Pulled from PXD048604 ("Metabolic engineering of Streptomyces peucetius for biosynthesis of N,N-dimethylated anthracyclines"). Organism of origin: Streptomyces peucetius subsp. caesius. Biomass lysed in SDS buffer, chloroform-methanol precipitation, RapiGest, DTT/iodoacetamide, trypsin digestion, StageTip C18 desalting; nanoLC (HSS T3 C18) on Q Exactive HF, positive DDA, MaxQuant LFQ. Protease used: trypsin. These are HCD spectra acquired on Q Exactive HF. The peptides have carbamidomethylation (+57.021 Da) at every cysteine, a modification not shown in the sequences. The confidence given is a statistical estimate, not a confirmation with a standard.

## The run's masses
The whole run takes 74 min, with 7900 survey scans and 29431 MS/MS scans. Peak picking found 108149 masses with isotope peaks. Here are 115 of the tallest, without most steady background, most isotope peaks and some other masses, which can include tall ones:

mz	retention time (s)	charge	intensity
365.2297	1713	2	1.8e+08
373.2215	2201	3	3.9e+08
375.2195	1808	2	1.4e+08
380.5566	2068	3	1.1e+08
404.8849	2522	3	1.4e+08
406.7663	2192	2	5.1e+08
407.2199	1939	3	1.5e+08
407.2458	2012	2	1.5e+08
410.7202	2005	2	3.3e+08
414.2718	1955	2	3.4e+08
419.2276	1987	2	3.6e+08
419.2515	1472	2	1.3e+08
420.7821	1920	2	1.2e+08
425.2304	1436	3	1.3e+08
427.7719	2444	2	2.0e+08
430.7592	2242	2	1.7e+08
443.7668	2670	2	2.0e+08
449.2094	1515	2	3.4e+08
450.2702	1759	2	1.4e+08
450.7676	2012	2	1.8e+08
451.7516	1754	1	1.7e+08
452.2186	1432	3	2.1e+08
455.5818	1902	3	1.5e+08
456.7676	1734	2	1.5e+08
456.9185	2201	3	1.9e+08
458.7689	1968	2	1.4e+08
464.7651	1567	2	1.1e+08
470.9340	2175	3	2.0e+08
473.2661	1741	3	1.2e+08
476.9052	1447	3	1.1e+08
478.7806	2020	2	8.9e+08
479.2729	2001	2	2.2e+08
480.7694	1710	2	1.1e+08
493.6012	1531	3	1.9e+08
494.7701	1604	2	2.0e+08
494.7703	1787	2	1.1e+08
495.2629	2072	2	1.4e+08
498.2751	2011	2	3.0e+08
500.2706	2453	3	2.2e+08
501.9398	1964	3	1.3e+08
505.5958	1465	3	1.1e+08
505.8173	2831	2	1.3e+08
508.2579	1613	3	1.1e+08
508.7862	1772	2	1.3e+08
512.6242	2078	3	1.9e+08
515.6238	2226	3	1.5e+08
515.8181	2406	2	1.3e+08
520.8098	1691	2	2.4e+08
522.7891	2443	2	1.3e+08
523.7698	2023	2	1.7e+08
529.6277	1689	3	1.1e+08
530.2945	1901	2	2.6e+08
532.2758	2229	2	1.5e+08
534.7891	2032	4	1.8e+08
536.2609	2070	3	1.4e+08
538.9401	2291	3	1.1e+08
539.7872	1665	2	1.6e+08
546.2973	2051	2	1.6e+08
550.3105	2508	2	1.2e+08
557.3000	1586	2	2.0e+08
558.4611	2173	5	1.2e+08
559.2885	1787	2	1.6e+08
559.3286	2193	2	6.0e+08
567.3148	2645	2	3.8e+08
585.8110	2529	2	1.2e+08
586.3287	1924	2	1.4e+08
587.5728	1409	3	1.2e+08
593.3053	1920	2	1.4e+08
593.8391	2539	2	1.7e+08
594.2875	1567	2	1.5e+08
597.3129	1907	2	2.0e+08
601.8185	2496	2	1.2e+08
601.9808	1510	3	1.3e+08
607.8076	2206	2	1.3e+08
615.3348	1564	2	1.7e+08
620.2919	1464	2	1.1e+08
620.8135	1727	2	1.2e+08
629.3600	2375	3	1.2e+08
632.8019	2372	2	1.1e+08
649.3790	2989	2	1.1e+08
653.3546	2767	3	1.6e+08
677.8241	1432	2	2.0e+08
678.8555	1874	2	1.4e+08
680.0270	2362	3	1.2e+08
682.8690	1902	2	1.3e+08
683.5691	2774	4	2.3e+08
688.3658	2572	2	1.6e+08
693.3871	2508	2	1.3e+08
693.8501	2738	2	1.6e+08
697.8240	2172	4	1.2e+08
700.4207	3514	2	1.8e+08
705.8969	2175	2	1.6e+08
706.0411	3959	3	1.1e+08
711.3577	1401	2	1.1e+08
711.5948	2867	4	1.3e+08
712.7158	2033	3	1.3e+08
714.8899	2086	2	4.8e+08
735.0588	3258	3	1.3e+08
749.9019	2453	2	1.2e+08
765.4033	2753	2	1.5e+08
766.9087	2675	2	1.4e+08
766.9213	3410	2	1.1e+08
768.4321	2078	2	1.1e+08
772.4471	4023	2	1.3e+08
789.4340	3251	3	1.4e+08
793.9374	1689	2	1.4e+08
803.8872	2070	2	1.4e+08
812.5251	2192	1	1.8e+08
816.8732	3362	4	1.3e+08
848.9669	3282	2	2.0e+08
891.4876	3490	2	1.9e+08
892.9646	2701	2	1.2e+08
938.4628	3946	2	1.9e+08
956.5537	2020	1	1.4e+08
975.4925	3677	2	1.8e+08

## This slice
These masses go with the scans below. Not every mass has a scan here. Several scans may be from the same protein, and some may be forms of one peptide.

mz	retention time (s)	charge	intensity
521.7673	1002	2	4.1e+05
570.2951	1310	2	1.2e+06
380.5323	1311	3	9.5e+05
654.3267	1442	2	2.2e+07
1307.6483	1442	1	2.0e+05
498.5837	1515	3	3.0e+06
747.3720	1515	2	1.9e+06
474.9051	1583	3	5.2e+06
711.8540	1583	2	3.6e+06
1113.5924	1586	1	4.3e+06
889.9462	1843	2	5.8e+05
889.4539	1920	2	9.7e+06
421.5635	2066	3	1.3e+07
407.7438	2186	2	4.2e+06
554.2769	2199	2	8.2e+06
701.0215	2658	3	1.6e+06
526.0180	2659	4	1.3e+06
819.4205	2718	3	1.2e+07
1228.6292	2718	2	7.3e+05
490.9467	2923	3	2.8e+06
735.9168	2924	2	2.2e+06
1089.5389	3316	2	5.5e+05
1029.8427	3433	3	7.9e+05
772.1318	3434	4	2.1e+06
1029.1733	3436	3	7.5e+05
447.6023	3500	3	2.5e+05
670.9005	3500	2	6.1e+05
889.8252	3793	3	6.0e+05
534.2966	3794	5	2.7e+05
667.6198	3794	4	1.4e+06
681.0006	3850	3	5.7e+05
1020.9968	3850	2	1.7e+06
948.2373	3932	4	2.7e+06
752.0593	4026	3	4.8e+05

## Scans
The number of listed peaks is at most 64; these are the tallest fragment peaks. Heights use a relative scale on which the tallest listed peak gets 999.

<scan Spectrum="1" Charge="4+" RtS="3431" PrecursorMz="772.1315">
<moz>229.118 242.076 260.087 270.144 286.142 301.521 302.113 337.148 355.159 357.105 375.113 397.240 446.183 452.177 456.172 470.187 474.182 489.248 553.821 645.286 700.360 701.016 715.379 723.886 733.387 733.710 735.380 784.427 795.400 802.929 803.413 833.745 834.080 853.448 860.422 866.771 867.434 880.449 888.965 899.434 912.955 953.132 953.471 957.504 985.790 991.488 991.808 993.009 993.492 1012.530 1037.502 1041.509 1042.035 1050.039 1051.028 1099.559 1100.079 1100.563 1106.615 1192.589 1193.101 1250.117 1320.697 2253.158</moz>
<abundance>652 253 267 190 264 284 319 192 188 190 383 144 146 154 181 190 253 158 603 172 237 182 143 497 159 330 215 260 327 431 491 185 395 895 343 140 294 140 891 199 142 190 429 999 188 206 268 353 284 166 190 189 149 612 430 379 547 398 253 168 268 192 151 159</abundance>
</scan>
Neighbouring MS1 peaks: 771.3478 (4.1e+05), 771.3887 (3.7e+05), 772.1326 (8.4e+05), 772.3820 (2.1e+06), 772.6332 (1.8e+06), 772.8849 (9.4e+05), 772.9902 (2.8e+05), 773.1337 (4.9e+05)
Sequences that fit: {"IDGSDVDWVNAHATGTPAGDLAEFTTLRR": 0.99}
Matched peaks:
m/z 957.504: y18(2+)
m/z 853.448: y16(2+)
m/z 888.965: y17(2+)
m/z 229.118: b2
m/z 1050.039: y20(2+)
m/z 553.821: y9(2+)
m/z 723.886: y13(2+)
m/z 802.929: y15(2+)
m/z 953.471: y27(3+)+i
m/z 834.080: y23(3+)+i
m/z 375.113: internal-DGSD
m/z 1099.559: y21(2+)
m/z 993.009: y19(2+)
m/z 795.400: y22(3+)
m/z 302.113: internal-DW
m/z 1193.101: y22(2+)+i
m/z 260.087: internal-DGS
m/z 286.142: b3
m/z 242.076: internal-DGS-H2O
m/z 1106.615: y9
m/z 700.360: y20(3+)
m/z 991.488: y28(3+)
m/z 1250.117: y23(2+)
m/z 270.144: internal-TPA
m/z 953.132: y27(3+)
m/z 470.187: b5-H2O
m/z 1041.509: y20-NH3(2+)
m/z 355.159: b4-H2O
m/z 833.745: y23(3+)
m/z 1192.589: y22(2+)
m/z 733.387: y21(3+)
m/z 397.240: y6(2+)
m/z 715.379: y13-NH3(2+)
m/z 866.771: y24(3+)
m/z 880.449: y17-NH3(2+)

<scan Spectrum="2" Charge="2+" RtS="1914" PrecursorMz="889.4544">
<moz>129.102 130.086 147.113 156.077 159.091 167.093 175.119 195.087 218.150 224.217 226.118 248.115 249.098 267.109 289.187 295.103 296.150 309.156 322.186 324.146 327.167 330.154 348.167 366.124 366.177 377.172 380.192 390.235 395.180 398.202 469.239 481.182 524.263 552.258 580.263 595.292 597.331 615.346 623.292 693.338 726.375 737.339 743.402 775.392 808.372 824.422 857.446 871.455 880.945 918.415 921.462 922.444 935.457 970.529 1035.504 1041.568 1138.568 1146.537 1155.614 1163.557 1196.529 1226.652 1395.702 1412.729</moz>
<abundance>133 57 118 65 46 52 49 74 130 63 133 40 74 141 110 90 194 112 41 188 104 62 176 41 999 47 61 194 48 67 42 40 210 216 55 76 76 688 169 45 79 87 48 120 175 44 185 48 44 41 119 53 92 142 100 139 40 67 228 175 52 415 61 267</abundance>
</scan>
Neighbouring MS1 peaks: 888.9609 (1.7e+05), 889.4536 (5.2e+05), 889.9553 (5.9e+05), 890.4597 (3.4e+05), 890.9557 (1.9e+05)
Sequences that fit: {"VEHWANALNQPQTAAK": 0.99}
Matched peaks:
m/z 366.177: b3
m/z 615.346: y6
m/z 1226.652: y12
m/z 1412.729: y13
m/z 1155.614: y11
m/z 552.258: b4
m/z 524.263: a4
m/z 390.235: y4
m/z 296.150: internal-HW-CO
m/z 324.146: internal-HW
m/z 857.446: y8
m/z 348.167: b3-H2O
m/z 1163.557: b10
m/z 808.372: b7
m/z 623.292: b5
m/z 970.529: y9
m/z 267.109: internal-EH
m/z 1041.568: y10
m/z 226.118: internal-QP
m/z 129.102: y1-H2O
m/z 218.150: y2
m/z 775.392: y14(2+)
m/z 921.462: b8
m/z 147.113: y1
m/z 309.156: internal-PQT-H2O
m/z 289.187: y3
m/z 327.167: internal-PQT
m/z 1035.504: b9
m/z 737.339: b6
m/z 726.375: y7-NH3
m/z 597.331: y6-H2O
m/z 249.098: internal-EH-H2O
m/z 398.202: internal-PQTA
m/z 1146.537: b10-NH3
m/z 1395.702: y13-NH3
m/z 130.086: y1-NH3
m/z 395.180: internal-HWA
m/z 743.402: y7
m/z 159.091: imm(W)
m/z 880.945: parent-NH3(2+)
m/z 469.239: internal-PQTAA

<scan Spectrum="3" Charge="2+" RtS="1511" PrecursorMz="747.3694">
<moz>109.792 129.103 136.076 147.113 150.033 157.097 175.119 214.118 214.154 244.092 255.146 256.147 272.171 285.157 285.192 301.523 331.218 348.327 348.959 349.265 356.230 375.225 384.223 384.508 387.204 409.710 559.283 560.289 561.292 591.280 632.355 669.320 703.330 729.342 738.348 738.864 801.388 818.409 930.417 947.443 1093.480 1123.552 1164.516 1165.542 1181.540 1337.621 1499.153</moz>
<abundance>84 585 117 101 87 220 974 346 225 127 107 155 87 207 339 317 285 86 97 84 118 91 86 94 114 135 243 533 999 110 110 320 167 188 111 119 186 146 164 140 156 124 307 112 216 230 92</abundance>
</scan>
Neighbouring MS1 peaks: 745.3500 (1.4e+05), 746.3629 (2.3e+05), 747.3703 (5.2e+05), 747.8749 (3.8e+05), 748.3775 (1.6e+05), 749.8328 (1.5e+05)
Sequences that fit: {"GVGVAYEGAETERR": 0.99}
Matched peaks:
m/z 175.119: y1
m/z 129.103: a2
m/z 214.118: b3
m/z 669.320: y12(2+)
m/z 1164.516: y10-NH3
m/z 331.218: y2
m/z 1337.621: y12
m/z 157.097: b2
m/z 1181.540: y10
m/z 801.388: y7-NH3
m/z 930.417: y8-NH3
m/z 1093.480: y9-NH3
m/z 818.409: y7
m/z 947.443: y8
m/z 409.710: y7(2+)
m/z 738.864: parent-NH3(2+)
m/z 356.230: a5
m/z 136.076: imm(Y)
m/z 591.280: y10(2+)
m/z 384.223: b5

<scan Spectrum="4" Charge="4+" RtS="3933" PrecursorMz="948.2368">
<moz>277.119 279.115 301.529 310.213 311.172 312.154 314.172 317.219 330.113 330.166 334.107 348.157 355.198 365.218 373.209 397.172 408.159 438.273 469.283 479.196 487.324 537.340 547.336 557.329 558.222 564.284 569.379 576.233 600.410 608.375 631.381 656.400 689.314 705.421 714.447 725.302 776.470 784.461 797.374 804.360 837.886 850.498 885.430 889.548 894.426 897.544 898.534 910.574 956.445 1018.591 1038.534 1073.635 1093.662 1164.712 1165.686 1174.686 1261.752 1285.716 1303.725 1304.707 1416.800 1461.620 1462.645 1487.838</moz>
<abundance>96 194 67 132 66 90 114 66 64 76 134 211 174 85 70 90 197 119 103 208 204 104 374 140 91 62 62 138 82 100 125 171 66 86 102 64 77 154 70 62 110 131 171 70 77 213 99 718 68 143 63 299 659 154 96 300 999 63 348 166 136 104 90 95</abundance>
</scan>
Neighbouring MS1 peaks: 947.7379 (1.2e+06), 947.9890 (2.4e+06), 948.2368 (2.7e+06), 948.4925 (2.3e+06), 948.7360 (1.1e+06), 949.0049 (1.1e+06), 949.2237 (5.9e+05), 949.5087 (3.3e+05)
Sequences that fit: not identified

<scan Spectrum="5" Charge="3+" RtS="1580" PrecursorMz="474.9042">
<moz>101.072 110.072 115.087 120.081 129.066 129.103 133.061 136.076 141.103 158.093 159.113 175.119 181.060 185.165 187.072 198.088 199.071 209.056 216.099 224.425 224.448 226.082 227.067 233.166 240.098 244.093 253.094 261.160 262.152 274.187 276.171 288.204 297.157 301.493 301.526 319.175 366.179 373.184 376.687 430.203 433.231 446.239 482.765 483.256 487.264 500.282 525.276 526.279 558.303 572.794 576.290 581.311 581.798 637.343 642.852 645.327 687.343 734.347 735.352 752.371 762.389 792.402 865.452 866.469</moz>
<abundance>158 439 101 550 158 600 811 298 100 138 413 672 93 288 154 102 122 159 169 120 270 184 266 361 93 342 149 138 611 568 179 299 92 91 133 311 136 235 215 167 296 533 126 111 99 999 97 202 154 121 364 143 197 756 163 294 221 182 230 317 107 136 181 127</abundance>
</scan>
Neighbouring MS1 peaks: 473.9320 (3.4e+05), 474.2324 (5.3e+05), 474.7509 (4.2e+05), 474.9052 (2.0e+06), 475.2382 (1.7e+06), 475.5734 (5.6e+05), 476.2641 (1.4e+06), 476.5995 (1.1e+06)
Sequences that fit: {"DQQSVIDHPEVR": 0.99}
Matched peaks:
m/z 500.282: y4
m/z 637.343: y5
m/z 175.119: y1
m/z 274.187: y2
m/z 110.072: imm(H)
m/z 244.093: b2
m/z 752.371: y6
m/z 319.175: y5(2+)
m/z 433.231: y7(2+)
m/z 645.327: y11-H2O(2+)
m/z 227.067: b2-NH3
m/z 376.687: y6(2+)
m/z 526.279: y9(2+)
m/z 581.798: y10-NH3(2+)
m/z 226.082: b2-H2O
m/z 865.452: y7
m/z 216.099: a2
m/z 101.072: imm(Q)
m/z 253.094: internal-DH
m/z 581.311: y10-H2O(2+)
m/z 158.093: y1-NH3
m/z 366.179: internal-IDH
m/z 482.765: y8(2+)
m/z 483.256: y4-NH3

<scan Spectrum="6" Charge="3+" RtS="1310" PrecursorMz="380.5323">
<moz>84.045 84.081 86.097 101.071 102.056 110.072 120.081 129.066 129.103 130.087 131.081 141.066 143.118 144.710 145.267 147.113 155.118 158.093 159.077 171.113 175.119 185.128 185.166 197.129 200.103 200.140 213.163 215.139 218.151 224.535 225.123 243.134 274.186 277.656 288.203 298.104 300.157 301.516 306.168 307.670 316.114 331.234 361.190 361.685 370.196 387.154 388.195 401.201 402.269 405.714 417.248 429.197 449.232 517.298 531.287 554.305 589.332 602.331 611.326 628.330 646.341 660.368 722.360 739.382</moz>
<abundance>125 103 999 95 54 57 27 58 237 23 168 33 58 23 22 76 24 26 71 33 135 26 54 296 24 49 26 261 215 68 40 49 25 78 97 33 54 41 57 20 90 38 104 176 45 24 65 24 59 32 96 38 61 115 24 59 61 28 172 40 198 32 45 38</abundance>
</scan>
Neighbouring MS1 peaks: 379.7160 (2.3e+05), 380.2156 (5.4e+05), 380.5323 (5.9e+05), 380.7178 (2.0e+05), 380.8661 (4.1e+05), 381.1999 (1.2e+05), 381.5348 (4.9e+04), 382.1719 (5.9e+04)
Sequences that fit: {"ELSAQGHELR": 0.99}
Protein: SDR family NAD(P)-dependent oxidoreductase (OGH68_34205, A0ABY6IIM6)
Matched peaks:
m/z 86.097: imm(L/I)
m/z 215.139: a2
m/z 361.685: y6-NH3(2+)
m/z 611.326: y5
m/z 131.081: internal-SA-CO
m/z 175.119: y1
m/z 84.045: imm(E-H2O)
m/z 361.190: y6-H2O(2+)
m/z 288.203: y2
m/z 417.248: y3
m/z 101.071: imm(Q)
m/z 277.656: y4(2+)
m/z 159.077: internal-SA
m/z 449.232: y8(2+)
m/z 554.305: y4
m/z 110.072: imm(H)
m/z 306.168: y5(2+)
m/z 102.056: a1
m/z 243.134: b2
m/z 722.360: y6-NH3
m/z 370.196: y6(2+)
m/z 225.123: b2-H2O
m/z 739.382: y6
m/z 141.066: internal-SA-H2O
m/z 405.714: y7(2+)
m/z 158.093: y1-NH3
m/z 200.103: internal-AQ
m/z 401.201: b4

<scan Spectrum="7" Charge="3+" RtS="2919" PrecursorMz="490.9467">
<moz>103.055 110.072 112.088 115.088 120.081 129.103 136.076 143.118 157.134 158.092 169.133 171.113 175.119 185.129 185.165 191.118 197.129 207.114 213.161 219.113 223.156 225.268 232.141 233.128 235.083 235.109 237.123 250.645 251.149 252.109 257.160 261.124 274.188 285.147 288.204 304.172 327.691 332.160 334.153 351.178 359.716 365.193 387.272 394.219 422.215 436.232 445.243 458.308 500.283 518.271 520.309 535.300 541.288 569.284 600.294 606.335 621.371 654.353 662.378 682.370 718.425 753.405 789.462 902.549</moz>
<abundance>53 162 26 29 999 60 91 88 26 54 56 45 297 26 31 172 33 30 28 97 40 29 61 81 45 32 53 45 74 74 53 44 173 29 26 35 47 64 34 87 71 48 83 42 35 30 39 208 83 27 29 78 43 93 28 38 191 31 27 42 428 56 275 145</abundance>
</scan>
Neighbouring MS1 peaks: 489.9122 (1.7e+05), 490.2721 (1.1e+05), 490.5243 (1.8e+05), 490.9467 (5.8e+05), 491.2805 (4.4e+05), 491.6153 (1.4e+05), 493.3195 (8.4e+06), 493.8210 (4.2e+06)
Sequences that fit: {"FAVNHLAPYALVR": 0.99}
Protein: SDR family NAD(P)-dependent oxidoreductase (OGH68_34205, A0ABY6IIM6)
Matched peaks:
m/z 120.081: imm(F)
m/z 718.425: y6
m/z 175.119: y1
m/z 789.462: y7
m/z 458.308: y4
m/z 621.371: y5
m/z 274.188: y2
m/z 191.118: a2
m/z 110.072: imm(H)
m/z 902.549: y8
m/z 219.113: b2
m/z 569.284: b5
m/z 136.076: imm(Y)
m/z 143.118: internal-AV-CO
m/z 351.178: internal-VNH
m/z 387.272: y3
m/z 233.128: internal-PY-CO
m/z 251.149: internal-HL
m/z 252.109: internal-NH
m/z 359.716: y6(2+)
m/z 332.160: internal-APY
m/z 753.405: b7
m/z 158.092: y1-NH3
m/z 257.160: y2-NH3
m/z 365.193: internal-NHL
m/z 171.113: internal-AV
m/z 261.124: internal-PY
m/z 541.288: a5
m/z 682.370: b6
m/z 223.156: internal-HL-CO
m/z 445.243: internal-LAPY
m/z 422.215: internal-AVNH
m/z 235.109: internal-YA
m/z 185.165: internal-LV-CO
m/z 436.232: internal-NHLA
m/z 207.114: internal-YA-CO
m/z 285.147: b5(2+)
m/z 520.309: y9(2+)
m/z 213.161: internal-LV
m/z 662.378: y12(2+)
m/z 112.088: imm(R-NH3)
m/z 185.129: internal-LA
m/z 157.134: internal-LA-CO

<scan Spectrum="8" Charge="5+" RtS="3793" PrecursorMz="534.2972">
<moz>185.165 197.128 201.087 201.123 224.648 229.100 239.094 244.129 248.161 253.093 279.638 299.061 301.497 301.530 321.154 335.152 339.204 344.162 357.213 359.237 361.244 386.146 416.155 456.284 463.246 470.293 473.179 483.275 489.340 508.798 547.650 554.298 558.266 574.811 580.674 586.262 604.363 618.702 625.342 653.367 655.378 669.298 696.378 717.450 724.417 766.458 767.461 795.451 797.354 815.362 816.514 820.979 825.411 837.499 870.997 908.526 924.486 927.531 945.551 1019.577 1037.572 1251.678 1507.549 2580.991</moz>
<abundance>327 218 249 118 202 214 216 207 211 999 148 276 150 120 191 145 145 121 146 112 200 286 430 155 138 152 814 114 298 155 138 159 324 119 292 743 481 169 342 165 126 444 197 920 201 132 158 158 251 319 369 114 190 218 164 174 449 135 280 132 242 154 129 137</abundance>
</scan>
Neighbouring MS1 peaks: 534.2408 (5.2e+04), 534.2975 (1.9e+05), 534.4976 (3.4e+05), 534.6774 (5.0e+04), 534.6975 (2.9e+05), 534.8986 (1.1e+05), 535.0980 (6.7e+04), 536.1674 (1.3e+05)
Sequences that fit: {"DHYGITQLVARPGTAAAEVLDKLTK": 0.99}
Matched peaks:
m/z 253.093: b2
m/z 717.450: y6
m/z 473.179: b4
m/z 586.262: b5
m/z 604.363: y5
m/z 669.298: b6-H2O
m/z 416.155: b3
m/z 816.514: y7
m/z 558.266: a5
m/z 815.362: b7
m/z 489.340: y4
m/z 580.674: y17(3+)
m/z 945.551: y8
m/z 797.354: b7-H2O
m/z 201.087: internal-AE
m/z 248.161: y2
m/z 244.129: internal-DK
m/z 361.244: y3
m/z 456.284: internal-ITQL
m/z 508.798: y9(2+)
m/z 470.293: internal-LDKL
m/z 357.213: internal-LDK
m/z 335.152: b6-H2O(2+)
m/z 547.650: y16(3+)
m/z 344.162: b6(2+)
m/z 820.979: y16(2+)

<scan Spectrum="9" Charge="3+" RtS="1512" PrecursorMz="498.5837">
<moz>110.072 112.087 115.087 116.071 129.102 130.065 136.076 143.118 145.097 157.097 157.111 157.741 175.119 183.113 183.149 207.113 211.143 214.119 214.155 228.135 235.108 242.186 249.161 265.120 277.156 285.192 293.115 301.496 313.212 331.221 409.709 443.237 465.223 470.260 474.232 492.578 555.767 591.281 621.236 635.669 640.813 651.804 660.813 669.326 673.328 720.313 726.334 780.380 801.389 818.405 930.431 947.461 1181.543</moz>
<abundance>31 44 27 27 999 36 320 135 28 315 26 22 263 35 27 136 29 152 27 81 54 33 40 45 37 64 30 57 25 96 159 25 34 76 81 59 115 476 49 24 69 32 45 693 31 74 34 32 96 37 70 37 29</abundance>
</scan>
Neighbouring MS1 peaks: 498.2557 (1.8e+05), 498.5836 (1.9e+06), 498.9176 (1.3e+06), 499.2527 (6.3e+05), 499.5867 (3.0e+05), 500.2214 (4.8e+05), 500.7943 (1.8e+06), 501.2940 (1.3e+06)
Same neutral mass as scan 3, at another charge and at about the same time. Shared peaks include that scan's y1, y2, y7, y7(2+), y8, y10, y10(2+) and y12(2+).
Sequences that fit: {"GVGVAYEGAETERR": 0.99}
Matched peaks:
m/z 129.102: a2
m/z 669.326: y12(2+)
m/z 591.281: y10(2+)
m/z 136.076: imm(Y)
m/z 157.097: b2
m/z 175.119: y1
m/z 409.709: y7(2+)
m/z 214.119: b3
m/z 207.113: internal-AY-CO
m/z 555.767: y9(2+)
m/z 331.221: y2
m/z 801.389: y7-NH3
m/z 474.232: y8(2+)
m/z 228.135: internal-GVA
m/z 930.431: y8-NH3
m/z 640.813: y11(2+)
m/z 492.578: parent-H2O(3+)
m/z 235.108: internal-AY
m/z 265.120: internal-YE-CO
m/z 660.813: y12-NH3(2+)
m/z 112.087: imm(R-NH3)
m/z 947.461: y8
m/z 818.405: y7
m/z 465.223: y8-H2O(2+)
m/z 651.804: b13-NH3(2+)
m/z 673.328: y5-NH3
m/z 293.115: internal-YE
m/z 1181.543: y10
m/z 443.237: y3-NH3
m/z 313.212: y2-H2O

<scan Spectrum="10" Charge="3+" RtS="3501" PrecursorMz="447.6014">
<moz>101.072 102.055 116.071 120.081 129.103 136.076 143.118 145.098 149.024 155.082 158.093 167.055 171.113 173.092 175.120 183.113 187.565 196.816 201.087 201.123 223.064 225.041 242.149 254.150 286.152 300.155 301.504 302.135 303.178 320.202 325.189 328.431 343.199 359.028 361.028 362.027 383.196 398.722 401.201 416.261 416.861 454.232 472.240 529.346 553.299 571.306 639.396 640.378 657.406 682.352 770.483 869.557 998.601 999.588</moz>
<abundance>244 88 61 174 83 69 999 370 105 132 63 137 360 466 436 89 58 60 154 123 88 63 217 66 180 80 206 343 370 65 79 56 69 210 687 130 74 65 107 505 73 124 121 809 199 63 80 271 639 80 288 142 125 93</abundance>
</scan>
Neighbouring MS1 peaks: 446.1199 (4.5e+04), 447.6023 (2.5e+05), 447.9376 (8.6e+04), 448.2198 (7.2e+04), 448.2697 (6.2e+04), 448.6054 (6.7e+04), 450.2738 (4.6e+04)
Sequences that fit: {"AVTAEVLQLIQR": 0.99}
Matched peaks:
m/z 143.118: a2
m/z 529.346: y4
m/z 657.406: y5
m/z 416.261: y3
m/z 173.092: internal-TA
m/z 175.120: y1
m/z 145.098: internal-TA-CO
m/z 303.178: y2
m/z 171.113: b2
m/z 302.135: internal-TAE
m/z 770.483: y6
m/z 640.378: y5-NH3
m/z 101.072: imm(Q)
m/z 242.149: internal-LQ
m/z 553.299: b6-H2O
m/z 286.152: y2-NH3
m/z 201.087: internal-AE
m/z 869.557: y7
m/z 155.082: internal-TA-H2O
m/z 998.601: y8
m/z 454.232: b5-H2O
m/z 201.123: internal-VT
m/z 472.240: b5
m/z 401.201: internal-VTAE
m/z 183.113: internal-VT-H2O
m/z 102.055: imm(E)
m/z 300.155: internal-AEV
m/z 325.189: b4-H2O
m/z 343.199: b4
m/z 254.150: b3-H2O
m/z 571.306: b6
m/z 158.093: y1-NH3

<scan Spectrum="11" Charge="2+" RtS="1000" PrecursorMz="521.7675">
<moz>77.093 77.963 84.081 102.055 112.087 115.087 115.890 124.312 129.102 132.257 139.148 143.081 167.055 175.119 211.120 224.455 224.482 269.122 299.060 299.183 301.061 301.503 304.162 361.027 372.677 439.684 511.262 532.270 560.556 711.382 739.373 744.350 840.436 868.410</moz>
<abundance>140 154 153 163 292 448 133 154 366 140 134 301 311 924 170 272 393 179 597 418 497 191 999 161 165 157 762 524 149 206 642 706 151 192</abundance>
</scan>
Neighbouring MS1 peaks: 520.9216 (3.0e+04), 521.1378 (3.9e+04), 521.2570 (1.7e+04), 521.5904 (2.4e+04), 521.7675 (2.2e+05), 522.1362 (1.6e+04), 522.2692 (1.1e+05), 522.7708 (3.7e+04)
Sequences that fit: {"AARPDVEER": 0.99}
Matched peaks:
m/z 304.162: y2
m/z 175.119: y1
m/z 511.262: b5
m/z 744.350: y6
m/z 739.373: b7
m/z 532.270: y4
m/z 115.087: a2
m/z 299.183: b3
m/z 143.081: b2
m/z 112.087: imm(R-NH3)
m/z 711.382: a7
m/z 868.410: b8
m/z 372.677: y6(2+)
m/z 102.055: imm(E)

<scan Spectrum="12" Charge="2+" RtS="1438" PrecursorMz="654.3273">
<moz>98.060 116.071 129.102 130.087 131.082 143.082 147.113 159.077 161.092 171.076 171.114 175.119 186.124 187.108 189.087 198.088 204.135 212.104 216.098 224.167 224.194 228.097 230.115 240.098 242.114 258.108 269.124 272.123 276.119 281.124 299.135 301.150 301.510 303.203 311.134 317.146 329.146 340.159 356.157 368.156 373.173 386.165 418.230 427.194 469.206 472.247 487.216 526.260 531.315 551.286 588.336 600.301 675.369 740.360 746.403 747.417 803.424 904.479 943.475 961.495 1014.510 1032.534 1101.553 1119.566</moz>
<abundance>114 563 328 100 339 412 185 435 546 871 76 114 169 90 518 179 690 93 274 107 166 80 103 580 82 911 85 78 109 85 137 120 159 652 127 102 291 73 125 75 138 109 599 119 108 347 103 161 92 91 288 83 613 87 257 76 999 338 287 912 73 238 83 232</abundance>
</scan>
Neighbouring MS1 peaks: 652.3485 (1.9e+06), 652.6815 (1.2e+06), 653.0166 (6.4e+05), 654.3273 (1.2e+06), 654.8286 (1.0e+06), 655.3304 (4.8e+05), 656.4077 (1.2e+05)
Sequences that fit: {"STSAGTGASGIDVGK": 0.99}
Matched peaks:
m/z 803.424: y9
m/z 961.495: y11
m/z 258.108: b3-H2O
m/z 171.076: b2-H2O
m/z 204.135: y2
m/z 303.203: y3
m/z 675.369: y7
m/z 418.230: y4
m/z 161.092: a2
m/z 189.087: b2
m/z 159.077: internal-SA
m/z 472.247: y11-H2O(2+)
m/z 131.082: internal-SA-CO
m/z 904.479: y10
m/z 129.102: y1-H2O
m/z 329.146: b4-H2O
m/z 588.336: y6
m/z 216.098: internal-SAG
m/z 746.403: y8
m/z 1032.534: y12
m/z 1119.566: y13
m/z 147.113: y1
m/z 198.088: internal-SAG-H2O
m/z 186.124: y2-H2O
m/z 373.173: internal-SGID
m/z 386.165: b5-H2O
m/z 276.119: b3
m/z 230.115: internal-AGT
m/z 487.216: b6-H2O
m/z 317.146: internal-TSAG
m/z 130.087: y1-NH3
m/z 212.104: internal-AGT-H2O
m/z 531.315: y5
m/z 551.286: y13-H2O(2+)
m/z 187.108: y2-NH3
m/z 1101.553: y13-H2O
m/z 272.123: internal-DVG
m/z 171.114: internal-GI

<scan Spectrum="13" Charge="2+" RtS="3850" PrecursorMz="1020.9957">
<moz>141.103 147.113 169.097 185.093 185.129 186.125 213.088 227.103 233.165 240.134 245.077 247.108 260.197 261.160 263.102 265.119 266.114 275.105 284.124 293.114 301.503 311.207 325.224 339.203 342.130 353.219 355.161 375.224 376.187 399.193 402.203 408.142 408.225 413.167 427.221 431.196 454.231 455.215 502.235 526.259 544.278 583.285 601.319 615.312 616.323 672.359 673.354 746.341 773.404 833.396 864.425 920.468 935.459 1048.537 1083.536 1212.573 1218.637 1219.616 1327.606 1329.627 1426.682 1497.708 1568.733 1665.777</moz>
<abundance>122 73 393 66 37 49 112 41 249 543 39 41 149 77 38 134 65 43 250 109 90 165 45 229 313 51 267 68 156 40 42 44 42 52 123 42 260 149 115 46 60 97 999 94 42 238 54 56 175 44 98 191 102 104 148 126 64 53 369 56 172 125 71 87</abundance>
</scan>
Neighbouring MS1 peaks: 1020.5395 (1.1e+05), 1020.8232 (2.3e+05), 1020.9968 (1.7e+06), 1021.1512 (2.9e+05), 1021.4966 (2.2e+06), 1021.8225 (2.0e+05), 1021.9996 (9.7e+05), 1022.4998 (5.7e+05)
Sequences that fit: {"IFDPAAVDEYFTAPEDIK": 0.99}
Matched peaks:
m/z 601.319: y5
m/z 240.134: internal-PAA
m/z 169.097: internal-PA
m/z 1327.606: y11
m/z 342.130: internal-PED
m/z 355.161: internal-DPAA
m/z 454.231: internal-PAAVD
m/z 284.124: internal-DPA
m/z 233.165: a2
m/z 672.359: y6
m/z 339.203: internal-PAAV
m/z 920.468: y8
m/z 773.404: y7
m/z 1426.682: y12
m/z 376.187: b3
m/z 455.215: internal-PEDI
m/z 260.197: y2
m/z 1083.536: y9
m/z 265.119: internal-EY-CO
m/z 1212.573: y10
m/z 1497.708: y13
m/z 141.103: internal-PA-CO
m/z 213.088: internal-DP
m/z 293.114: internal-EY
m/z 615.312: b6
m/z 1665.777: y15
m/z 261.160: b2
m/z 147.113: y1
m/z 1568.733: y14
m/z 375.224: y3
m/z 185.093: internal-DP-CO
m/z 544.278: b5
m/z 413.167: internal-APED
m/z 526.259: b5-H2O
m/z 408.142: internal-DEY
m/z 833.396: y15(2+)
m/z 275.105: internal-EY-H2O
m/z 431.196: internal-FDPA
m/z 227.103: internal-PE
m/z 245.077: internal-DE
m/z 263.102: internal-FD

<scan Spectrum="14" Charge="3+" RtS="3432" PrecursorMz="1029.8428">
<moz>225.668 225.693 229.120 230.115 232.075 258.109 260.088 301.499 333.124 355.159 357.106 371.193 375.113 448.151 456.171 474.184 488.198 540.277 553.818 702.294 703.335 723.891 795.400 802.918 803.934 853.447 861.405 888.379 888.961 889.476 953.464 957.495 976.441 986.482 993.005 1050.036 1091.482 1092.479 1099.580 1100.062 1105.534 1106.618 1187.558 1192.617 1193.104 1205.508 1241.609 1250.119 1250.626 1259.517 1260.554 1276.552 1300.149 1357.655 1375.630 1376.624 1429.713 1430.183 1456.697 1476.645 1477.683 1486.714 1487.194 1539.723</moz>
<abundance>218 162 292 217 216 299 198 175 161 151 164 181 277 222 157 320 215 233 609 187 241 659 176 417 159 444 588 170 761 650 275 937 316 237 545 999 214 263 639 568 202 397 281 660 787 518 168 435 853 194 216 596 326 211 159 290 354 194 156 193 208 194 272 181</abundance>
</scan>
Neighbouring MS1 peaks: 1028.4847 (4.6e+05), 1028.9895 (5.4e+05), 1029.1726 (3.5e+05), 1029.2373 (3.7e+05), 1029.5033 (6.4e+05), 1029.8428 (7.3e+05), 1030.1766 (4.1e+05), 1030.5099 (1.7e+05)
Sequences that fit: {"IDGSDVDWVNAHATGTPAGDLAEFTTLRR via the M+2 peak": 0.98}
Matched peaks:
m/z 1050.036: y20(2+)
m/z 957.495: y18(2+)
m/z 1250.626: y23(2+)+i
m/z 888.961: y17(2+)
m/z 1192.617: y22(2+)
m/z 723.891: y13(2+)
m/z 1099.580: y21(2+)
m/z 553.818: y9(2+)
m/z 993.005: y19(2+)
m/z 853.447: y16(2+)
m/z 1250.119: y23(2+)
m/z 802.918: y15(2+)
m/z 1106.618: y9
m/z 229.120: b2
m/z 375.113: internal-DGSD
m/z 230.115: internal-ATG
m/z 488.198: b5
m/z 1477.683: y28-H2O(2+)
m/z 260.088: internal-DGS
m/z 1486.714: y28(2+)
m/z 702.294: b7
m/z 888.379: b8
m/z 1241.609: y23-NH3(2+)
m/z 355.159: b4-H2O

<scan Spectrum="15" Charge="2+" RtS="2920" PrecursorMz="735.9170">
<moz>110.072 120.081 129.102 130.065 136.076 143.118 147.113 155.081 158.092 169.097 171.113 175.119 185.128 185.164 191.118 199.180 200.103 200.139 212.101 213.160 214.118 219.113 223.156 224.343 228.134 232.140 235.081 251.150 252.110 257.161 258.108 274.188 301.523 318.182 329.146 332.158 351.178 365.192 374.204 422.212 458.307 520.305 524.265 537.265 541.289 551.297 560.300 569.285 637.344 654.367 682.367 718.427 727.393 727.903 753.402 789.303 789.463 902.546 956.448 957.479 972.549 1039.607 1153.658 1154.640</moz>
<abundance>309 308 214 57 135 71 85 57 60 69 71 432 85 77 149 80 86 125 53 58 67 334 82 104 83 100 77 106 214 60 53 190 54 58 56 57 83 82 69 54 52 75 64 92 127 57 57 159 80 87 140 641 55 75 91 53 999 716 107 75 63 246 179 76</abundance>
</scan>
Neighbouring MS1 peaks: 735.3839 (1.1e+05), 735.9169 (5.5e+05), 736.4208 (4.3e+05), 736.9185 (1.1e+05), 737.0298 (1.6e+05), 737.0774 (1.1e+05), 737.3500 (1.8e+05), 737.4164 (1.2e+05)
The same neutral mass as scan 7, in a different charge state and at about the same time. Shared peaks include that scan's b7, y1, y2, y4, y6, y7, y8 and y9(2+).
Sequences that fit: {"FAVNHLAPYALVR": 0.99}
Protein: SDR family NAD(P)-dependent oxidoreductase (OGH68_34205, A0ABY6IIM6)
Matched peaks:
m/z 789.463: y7
m/z 902.546: y8
m/z 718.427: y6
m/z 175.119: y1
m/z 219.113: b2
m/z 110.072: imm(H)
m/z 120.081: imm(F)
m/z 1039.607: y9
m/z 252.110: internal-NH
m/z 274.188: y2
m/z 1153.658: y10
m/z 569.285: b5
m/z 191.118: a2
m/z 682.367: b6
m/z 136.076: imm(Y)
m/z 541.289: a5
m/z 251.150: internal-HL
m/z 753.402: b7
m/z 185.128: internal-LA
m/z 351.178: internal-VNH
m/z 365.192: internal-NHL
m/z 223.156: internal-HL-CO
m/z 185.164: internal-LV-CO
m/z 520.305: y9(2+)
m/z 143.118: internal-AV-CO
m/z 171.113: internal-AV
m/z 169.097: internal-AP
m/z 214.118: internal-VN
m/z 158.092: y1-NH3
m/z 257.161: y2-NH3
m/z 213.160: internal-LV
m/z 318.182: b3
m/z 332.158: internal-APY
m/z 422.212: internal-AVNH
m/z 458.307: y4

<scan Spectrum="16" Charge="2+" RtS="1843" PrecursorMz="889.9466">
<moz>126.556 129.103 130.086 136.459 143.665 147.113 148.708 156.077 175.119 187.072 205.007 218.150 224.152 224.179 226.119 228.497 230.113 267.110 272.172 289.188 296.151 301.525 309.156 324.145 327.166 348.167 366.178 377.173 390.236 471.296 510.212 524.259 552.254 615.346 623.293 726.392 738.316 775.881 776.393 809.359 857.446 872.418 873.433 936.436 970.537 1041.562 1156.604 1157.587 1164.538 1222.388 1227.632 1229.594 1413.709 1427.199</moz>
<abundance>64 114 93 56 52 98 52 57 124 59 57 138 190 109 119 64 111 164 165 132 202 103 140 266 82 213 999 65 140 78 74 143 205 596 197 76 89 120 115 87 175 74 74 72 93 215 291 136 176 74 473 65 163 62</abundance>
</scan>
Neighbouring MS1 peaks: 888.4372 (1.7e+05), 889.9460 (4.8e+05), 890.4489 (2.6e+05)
Against scan 2, this peptide measures about 0.98 Da heavier. The peaks in common include that scan's y1, y2, y3, y4, y6, y8, y9 and y10. Shifted by that mass: that scan's b6 to 738.316, b7 to 809.359, b10 to 1164.538, y11 to 1156.604, y12 to 1227.632.
Sequences that fit: {"VEHWAN(deam)ALNQPQTAAK": 0.99}
Matched peaks:
m/z 366.178: b3
m/z 615.346: y6
m/z 1227.632: y12
m/z 1156.604: y11
m/z 324.145: internal-HW
m/z 1041.562: y10
m/z 348.167: b3-H2O
m/z 552.254: b4
m/z 296.151: internal-HW-CO
m/z 623.293: b5
m/z 1164.538: b10
m/z 857.446: y8
m/z 267.110: internal-EH
m/z 1413.709: y13
m/z 524.259: a4
m/z 390.236: y4
m/z 309.156: internal-PQT-H2O
m/z 218.150: y2
m/z 289.188: y3
m/z 775.881: y14(2+)
m/z 226.119: internal-QP
m/z 129.103: y1-H2O
m/z 230.113: internal-QT
m/z 147.113: y1
m/z 130.086: y1-NH3
m/z 970.537: y9
m/z 738.316: b6
m/z 809.359: b7
m/z 327.166: internal-PQT
m/z 510.212: internal-HWAN(deam)
m/z 187.072: internal-AN(deam)

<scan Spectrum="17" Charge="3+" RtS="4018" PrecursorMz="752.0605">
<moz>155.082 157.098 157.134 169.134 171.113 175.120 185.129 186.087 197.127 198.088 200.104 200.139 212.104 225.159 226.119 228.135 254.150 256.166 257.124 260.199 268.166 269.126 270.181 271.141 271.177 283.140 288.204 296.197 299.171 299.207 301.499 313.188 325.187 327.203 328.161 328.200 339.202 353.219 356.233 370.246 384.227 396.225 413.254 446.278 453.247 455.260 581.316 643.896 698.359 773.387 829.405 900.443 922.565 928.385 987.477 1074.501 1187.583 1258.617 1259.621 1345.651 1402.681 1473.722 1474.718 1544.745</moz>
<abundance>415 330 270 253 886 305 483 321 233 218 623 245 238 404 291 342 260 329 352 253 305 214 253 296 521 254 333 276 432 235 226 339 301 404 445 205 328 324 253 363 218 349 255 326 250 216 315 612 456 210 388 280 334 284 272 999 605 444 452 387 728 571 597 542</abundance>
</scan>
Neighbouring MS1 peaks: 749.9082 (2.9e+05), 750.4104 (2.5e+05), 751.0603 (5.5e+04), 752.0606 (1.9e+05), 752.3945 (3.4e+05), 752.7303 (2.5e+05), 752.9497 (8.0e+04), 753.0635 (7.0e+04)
Sequences that fit: {"GLVGAGAALAAGSALSSAMHDWLK": 0.99}
Protein: Regulatory protein (OGH68_01495, A0ABY6I2P2)
Matched peaks:
m/z 1074.501: y9
m/z 171.113: b2
m/z 1402.681: y13
m/z 200.104: internal-AGA
m/z 1187.583: y10
m/z 1474.718: y14+i
m/z 1473.722: y14
m/z 1544.745: y15
m/z 698.359: y5
m/z 1259.621: y11+i
m/z 1258.617: y11
m/z 327.203: b4
m/z 829.405: y6
m/z 1345.651: y12
m/z 257.124: internal-GAGA
m/z 228.135: internal-VGA
m/z 313.188: internal-GAAL
m/z 256.166: internal-AAL
m/z 446.278: y3
m/z 186.087: internal-GAG
m/z 271.141: internal-AGAA
m/z 900.443: y7
m/z 987.477: y8
m/z 270.181: b3
m/z 260.199: y2
m/z 299.207: a4
m/z 455.260: b6

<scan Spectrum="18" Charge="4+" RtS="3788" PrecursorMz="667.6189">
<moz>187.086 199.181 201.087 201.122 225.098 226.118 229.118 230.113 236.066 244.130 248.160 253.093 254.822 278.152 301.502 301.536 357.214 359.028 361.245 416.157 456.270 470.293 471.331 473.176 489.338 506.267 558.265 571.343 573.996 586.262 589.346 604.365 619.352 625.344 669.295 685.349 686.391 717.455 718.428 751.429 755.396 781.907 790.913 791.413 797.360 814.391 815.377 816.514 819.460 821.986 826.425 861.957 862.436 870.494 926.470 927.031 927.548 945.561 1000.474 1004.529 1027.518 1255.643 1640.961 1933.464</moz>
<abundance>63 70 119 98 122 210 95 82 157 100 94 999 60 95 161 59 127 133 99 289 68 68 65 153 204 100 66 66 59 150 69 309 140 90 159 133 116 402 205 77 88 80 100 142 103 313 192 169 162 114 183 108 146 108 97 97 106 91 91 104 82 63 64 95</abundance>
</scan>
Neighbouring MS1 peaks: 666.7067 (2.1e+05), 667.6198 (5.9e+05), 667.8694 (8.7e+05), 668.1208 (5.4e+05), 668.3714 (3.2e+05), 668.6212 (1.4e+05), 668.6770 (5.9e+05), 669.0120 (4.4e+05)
The same neutral mass as scan 8, at another charge and at about the same time. Recurring here: scan 8's b7, y2, y3, y4, y5, y6, y7 and y8.
Sequences that fit: {"DHYGITQLVARPGTAAAEVLDKLTK": 0.99}
Matched peaks:
m/z 253.093: b2
m/z 717.455: y6
m/z 604.365: y5
m/z 416.157: b3
m/z 489.338: y4
m/z 815.377: b7
m/z 826.425: b16(2+)
m/z 816.514: y7
m/z 669.295: b6-H2O
m/z 473.176: b4
m/z 586.262: b5
m/z 791.413: b15(2+)+i
m/z 357.214: internal-LDK
m/z 225.098: a2
m/z 201.087: internal-AE
m/z 861.957: b17(2+)
m/z 870.494: y17(2+)
m/z 927.548: y8-H2O
m/z 797.360: b7-H2O
m/z 244.130: internal-DK
m/z 790.913: b15(2+)
m/z 361.245: y3
m/z 201.122: internal-EV-CO
m/z 926.470: b18(2+)
m/z 229.118: internal-EV
m/z 248.160: y2
m/z 945.561: y8
m/z 755.396: b14(2+)
m/z 230.113: internal-TQ
m/z 1027.518: b9
m/z 781.907: b15-H2O(2+)
m/z 751.429: y22(3+)
m/z 558.265: a5
m/z 471.331: y4-H2O

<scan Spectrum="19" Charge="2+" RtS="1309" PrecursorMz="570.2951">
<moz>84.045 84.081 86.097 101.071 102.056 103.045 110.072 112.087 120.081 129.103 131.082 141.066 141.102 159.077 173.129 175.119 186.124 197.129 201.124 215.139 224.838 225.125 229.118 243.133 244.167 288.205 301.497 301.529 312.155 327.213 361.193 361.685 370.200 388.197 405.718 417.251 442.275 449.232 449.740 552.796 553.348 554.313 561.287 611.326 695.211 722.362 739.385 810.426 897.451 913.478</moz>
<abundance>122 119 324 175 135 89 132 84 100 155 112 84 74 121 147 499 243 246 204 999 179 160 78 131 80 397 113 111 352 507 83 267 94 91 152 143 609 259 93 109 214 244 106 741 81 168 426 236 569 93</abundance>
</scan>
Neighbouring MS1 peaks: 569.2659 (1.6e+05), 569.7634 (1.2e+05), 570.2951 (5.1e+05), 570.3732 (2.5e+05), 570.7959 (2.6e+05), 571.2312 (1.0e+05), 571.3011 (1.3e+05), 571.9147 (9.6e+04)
Same neutral mass as scan 6, in a different charge state and at about the same time. The peaks in common include scan 6's y2, y3, y4, y5, y6, y6(2+), y7(2+) and y8(2+).
Sequences that fit: {"ELSAQGHELR": 0.99}
Protein: SDR family NAD(P)-dependent oxidoreductase (OGH68_34205, A0ABY6IIM6)
Matched peaks:
m/z 215.139: a2
m/z 611.326: y5
m/z 897.451: y8
m/z 175.119: y1
m/z 739.385: y6
m/z 288.205: y2
m/z 312.155: b3-H2O
m/z 86.097: imm(L/I)
m/z 361.685: y6-NH3(2+)
m/z 449.232: y8(2+)
m/z 554.313: y4
m/z 810.426: y7
m/z 201.124: internal-LS
m/z 101.071: imm(Q)
m/z 722.362: y6-NH3
m/z 225.125: b2-H2O
m/z 405.718: y7(2+)
m/z 173.129: internal-LS-CO
m/z 417.251: y3
m/z 102.056: a1
m/z 110.072: imm(H)
m/z 243.133: b2
m/z 84.045: imm(E-H2O)
m/z 159.077: internal-SA
m/z 131.082: internal-SA-CO
m/z 561.287: parent-H2O(2+)
m/z 370.200: y6(2+)
m/z 141.066: internal-SA-H2O
m/z 112.087: imm(R-NH3)
m/z 361.193: y6-H2O(2+)

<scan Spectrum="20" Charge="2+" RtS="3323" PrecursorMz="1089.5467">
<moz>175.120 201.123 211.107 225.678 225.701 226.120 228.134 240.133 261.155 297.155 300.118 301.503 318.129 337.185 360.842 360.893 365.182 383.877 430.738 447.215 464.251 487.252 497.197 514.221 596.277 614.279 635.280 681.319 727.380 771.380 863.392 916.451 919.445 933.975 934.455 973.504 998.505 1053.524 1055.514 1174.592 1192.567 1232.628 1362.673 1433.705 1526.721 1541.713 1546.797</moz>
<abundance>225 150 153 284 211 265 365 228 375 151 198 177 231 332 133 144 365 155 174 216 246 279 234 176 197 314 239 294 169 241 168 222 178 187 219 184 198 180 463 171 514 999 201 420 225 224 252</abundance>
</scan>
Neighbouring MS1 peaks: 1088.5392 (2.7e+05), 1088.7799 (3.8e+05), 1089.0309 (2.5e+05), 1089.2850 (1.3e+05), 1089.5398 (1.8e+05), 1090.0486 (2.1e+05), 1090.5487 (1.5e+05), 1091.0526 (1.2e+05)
Sequences that fit: {"TSEGGTVIAAVHGGFISFADNK": 0.90}
Matched peaks:
m/z 1192.567: y11
m/z 1055.514: y10
m/z 1433.705: y14
m/z 261.155: y2
m/z 614.279: b7-H2O
m/z 681.319: y6
m/z 1546.797: y15
m/z 318.129: b3
m/z 447.215: y4
m/z 1362.673: y13
m/z 300.118: b3-H2O

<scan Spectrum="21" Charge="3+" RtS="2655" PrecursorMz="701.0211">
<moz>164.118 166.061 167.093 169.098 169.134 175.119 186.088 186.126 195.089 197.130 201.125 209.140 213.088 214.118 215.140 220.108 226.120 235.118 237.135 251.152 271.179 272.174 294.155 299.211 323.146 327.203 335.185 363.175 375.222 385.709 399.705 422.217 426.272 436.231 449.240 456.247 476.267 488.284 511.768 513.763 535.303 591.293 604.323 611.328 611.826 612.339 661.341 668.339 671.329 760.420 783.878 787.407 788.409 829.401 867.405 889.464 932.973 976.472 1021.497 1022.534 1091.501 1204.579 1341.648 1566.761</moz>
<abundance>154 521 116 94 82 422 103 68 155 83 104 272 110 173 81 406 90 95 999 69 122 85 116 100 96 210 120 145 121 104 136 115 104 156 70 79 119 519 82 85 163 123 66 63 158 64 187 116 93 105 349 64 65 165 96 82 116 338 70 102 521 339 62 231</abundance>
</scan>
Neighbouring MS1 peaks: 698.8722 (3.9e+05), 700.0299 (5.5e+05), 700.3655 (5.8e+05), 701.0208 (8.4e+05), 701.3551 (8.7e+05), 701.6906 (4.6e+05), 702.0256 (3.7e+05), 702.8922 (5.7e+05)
Sequences that fit: {"VHGGAIPAGHLDFEPDLAER": 0.99}
Matched peaks:
m/z 237.135: b2
m/z 1091.501: y9
m/z 488.284: y4
m/z 175.119: y1
m/z 783.878: y14(2+)
m/z 1204.579: y10
m/z 976.472: y8
m/z 209.140: a2
m/z 1566.761: y14
m/z 829.401: y7
m/z 535.303: b6
m/z 195.089: internal-HG
m/z 363.175: internal-PAGH
m/z 591.293: internal-PAGHLD
m/z 294.155: b3
m/z 167.093: internal-HG-CO
m/z 932.973: y18(2+)
m/z 422.217: b5
m/z 213.088: internal-PD
m/z 760.420: b9
m/z 186.088: internal-GGA
m/z 323.146: internal-HGGA
m/z 169.098: internal-PA
m/z 671.329: y11(2+)
m/z 226.120: internal-PAG
m/z 449.240: b10(2+)
m/z 251.152: internal-HL
m/z 1341.648: y11

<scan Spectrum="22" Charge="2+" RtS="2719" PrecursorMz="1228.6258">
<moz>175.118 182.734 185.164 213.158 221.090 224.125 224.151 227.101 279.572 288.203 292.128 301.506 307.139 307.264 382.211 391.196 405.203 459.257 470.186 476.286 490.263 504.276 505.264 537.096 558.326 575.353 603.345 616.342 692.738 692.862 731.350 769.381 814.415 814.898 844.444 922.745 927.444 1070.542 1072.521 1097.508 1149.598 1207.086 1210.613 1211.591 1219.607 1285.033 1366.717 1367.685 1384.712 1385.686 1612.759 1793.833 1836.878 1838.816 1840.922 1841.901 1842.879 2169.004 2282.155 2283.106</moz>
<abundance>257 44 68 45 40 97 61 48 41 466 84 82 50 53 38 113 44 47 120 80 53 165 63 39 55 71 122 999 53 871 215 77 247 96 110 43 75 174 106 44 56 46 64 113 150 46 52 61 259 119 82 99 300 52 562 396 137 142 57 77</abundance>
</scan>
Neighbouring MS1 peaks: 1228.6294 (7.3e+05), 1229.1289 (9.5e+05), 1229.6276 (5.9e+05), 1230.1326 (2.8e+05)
Sequences that fit: {"LVGYAVPEAGDGTRPELDAQELR": 0.90}
Matched peaks:
m/z 616.342: y5
m/z 692.862: y12(2+)
m/z 1840.922: b18
m/z 288.203: y2
m/z 1836.878: y17-NH3
m/z 1384.712: y12
m/z 175.118: y1
m/z 814.415: y15(2+)
m/z 1070.542: y9
m/z 504.276: b5
m/z 1219.607: parent-H2O(2+)
m/z 2169.004: b21
m/z 603.345: b6
m/z 470.186: internal-PEAGD
m/z 391.196: internal-VGYA
m/z 844.444: y7
m/z 1072.521: b11
m/z 292.128: internal-GYA
m/z 476.286: a5
m/z 927.444: y17(2+)
m/z 575.353: a6
m/z 185.164: a2
m/z 1367.685: y12-NH3
m/z 2282.155: b22
m/z 1366.717: y12-H2O
m/z 227.101: internal-PE
m/z 213.158: b2
m/z 221.090: internal-GY

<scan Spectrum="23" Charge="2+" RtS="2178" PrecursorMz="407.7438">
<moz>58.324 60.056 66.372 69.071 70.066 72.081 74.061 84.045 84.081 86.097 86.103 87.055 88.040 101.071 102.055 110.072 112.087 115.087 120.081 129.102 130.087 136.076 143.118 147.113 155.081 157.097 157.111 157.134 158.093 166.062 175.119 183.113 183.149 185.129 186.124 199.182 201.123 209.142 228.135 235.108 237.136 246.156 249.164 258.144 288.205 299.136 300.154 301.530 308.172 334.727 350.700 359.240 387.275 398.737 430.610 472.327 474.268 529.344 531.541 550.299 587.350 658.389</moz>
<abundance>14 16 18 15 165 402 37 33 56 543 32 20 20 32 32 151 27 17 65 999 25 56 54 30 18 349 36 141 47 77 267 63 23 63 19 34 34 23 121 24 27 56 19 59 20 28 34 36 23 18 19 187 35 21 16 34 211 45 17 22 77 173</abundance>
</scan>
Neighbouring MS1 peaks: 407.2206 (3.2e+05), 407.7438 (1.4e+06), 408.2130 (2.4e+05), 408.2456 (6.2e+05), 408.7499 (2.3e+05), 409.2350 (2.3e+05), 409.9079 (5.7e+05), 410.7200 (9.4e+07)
Sequences that fit: {"GVALDLAR": 0.99}
Protein: SDR family NAD(P)-dependent oxidoreductase (OGH68_34205, A0ABY6IIM6)
Matched peaks:
m/z 129.102: a2
m/z 86.097: imm(L/I)
m/z 72.081: imm(V)
m/z 157.097: b2
m/z 175.119: y1
m/z 474.268: y4
m/z 359.240: y3
m/z 658.389: y6
m/z 157.134: internal-AL-CO
m/z 228.135: b3
m/z 587.350: y5
m/z 185.129: internal-AL
m/z 246.156: y2
m/z 158.093: y1-NH3
m/z 300.154: internal-ALD
m/z 112.087: imm(R-NH3)
m/z 398.737: parent-H2O(2+)
m/z 88.040: imm(D)

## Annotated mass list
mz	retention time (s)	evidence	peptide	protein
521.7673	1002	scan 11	AARPDVEER	-
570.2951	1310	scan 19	ELSAQGHELR	SDR family NAD(P)-dependent oxidoreductase (A0ABY6IIM6)
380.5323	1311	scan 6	ELSAQGHELR	SDR family NAD(P)-dependent oxidoreductase (A0ABY6IIM6)
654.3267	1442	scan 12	STSAGTGASGIDVGK	-
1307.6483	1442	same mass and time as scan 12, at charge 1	STSAGTGASGIDVGK	-
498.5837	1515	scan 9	GVGVAYEGAETERR	-
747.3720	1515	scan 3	GVGVAYEGAETERR	-
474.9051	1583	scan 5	DQQSVIDHPEVR	-
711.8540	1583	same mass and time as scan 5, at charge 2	DQQSVIDHPEVR	-
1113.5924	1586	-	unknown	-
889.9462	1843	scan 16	VEHWAN(deam)ALNQPQTAAK	-
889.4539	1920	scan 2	VEHWANALNQPQTAAK	-
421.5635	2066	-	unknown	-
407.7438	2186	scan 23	GVALDLAR	SDR family NAD(P)-dependent oxidoreductase (A0ABY6IIM6)
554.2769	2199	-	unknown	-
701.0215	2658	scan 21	VHGGAIPAGHLDFEPDLAER	-
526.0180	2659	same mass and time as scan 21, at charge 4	VHGGAIPAGHLDFEPDLAER	-
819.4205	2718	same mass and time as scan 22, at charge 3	LVGYAVPEAGDGTRPELDAQELR	-
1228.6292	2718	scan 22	LVGYAVPEAGDGTRPELDAQELR	-
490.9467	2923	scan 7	FAVNHLAPYALVR	SDR family NAD(P)-dependent oxidoreductase (A0ABY6IIM6)
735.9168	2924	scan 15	FAVNHLAPYALVR	SDR family NAD(P)-dependent oxidoreductase (A0ABY6IIM6)
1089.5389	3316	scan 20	TSEGGTVIAAVHGGFISFADNK	-
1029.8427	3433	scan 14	IDGSDVDWVNAHATGTPAGDLAEFTTLRR via the M+2 peak	-
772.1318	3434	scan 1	IDGSDVDWVNAHATGTPAGDLAEFTTLRR	-
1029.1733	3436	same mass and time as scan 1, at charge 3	IDGSDVDWVNAHATGTPAGDLAEFTTLRR	-
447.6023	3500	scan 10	AVTAEVLQLIQR	-
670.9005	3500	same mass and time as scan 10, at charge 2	AVTAEVLQLIQR	-
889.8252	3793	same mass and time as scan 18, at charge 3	DHYGITQLVARPGTAAAEVLDKLTK	-
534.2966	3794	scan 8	DHYGITQLVARPGTAAAEVLDKLTK	-
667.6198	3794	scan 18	DHYGITQLVARPGTAAAEVLDKLTK	-
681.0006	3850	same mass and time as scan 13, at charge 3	IFDPAAVDEYFTAPEDIK	-
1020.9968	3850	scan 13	IFDPAAVDEYFTAPEDIK	-
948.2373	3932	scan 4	unknown	-
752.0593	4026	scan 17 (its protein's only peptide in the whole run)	GLVGAGAALAAGSALSSAMHDWLK	Regulatory protein (A0ABY6I2P2) (rests on one peptide)

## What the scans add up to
- Scans 6, 7, 15, 19 and 23: 3 peptides of SDR family NAD(P)-dependent oxidoreductase (OGH68_34205, A0ABY6IIM6). These scans cover residues 18-25 and 102-124 of its 279 residues.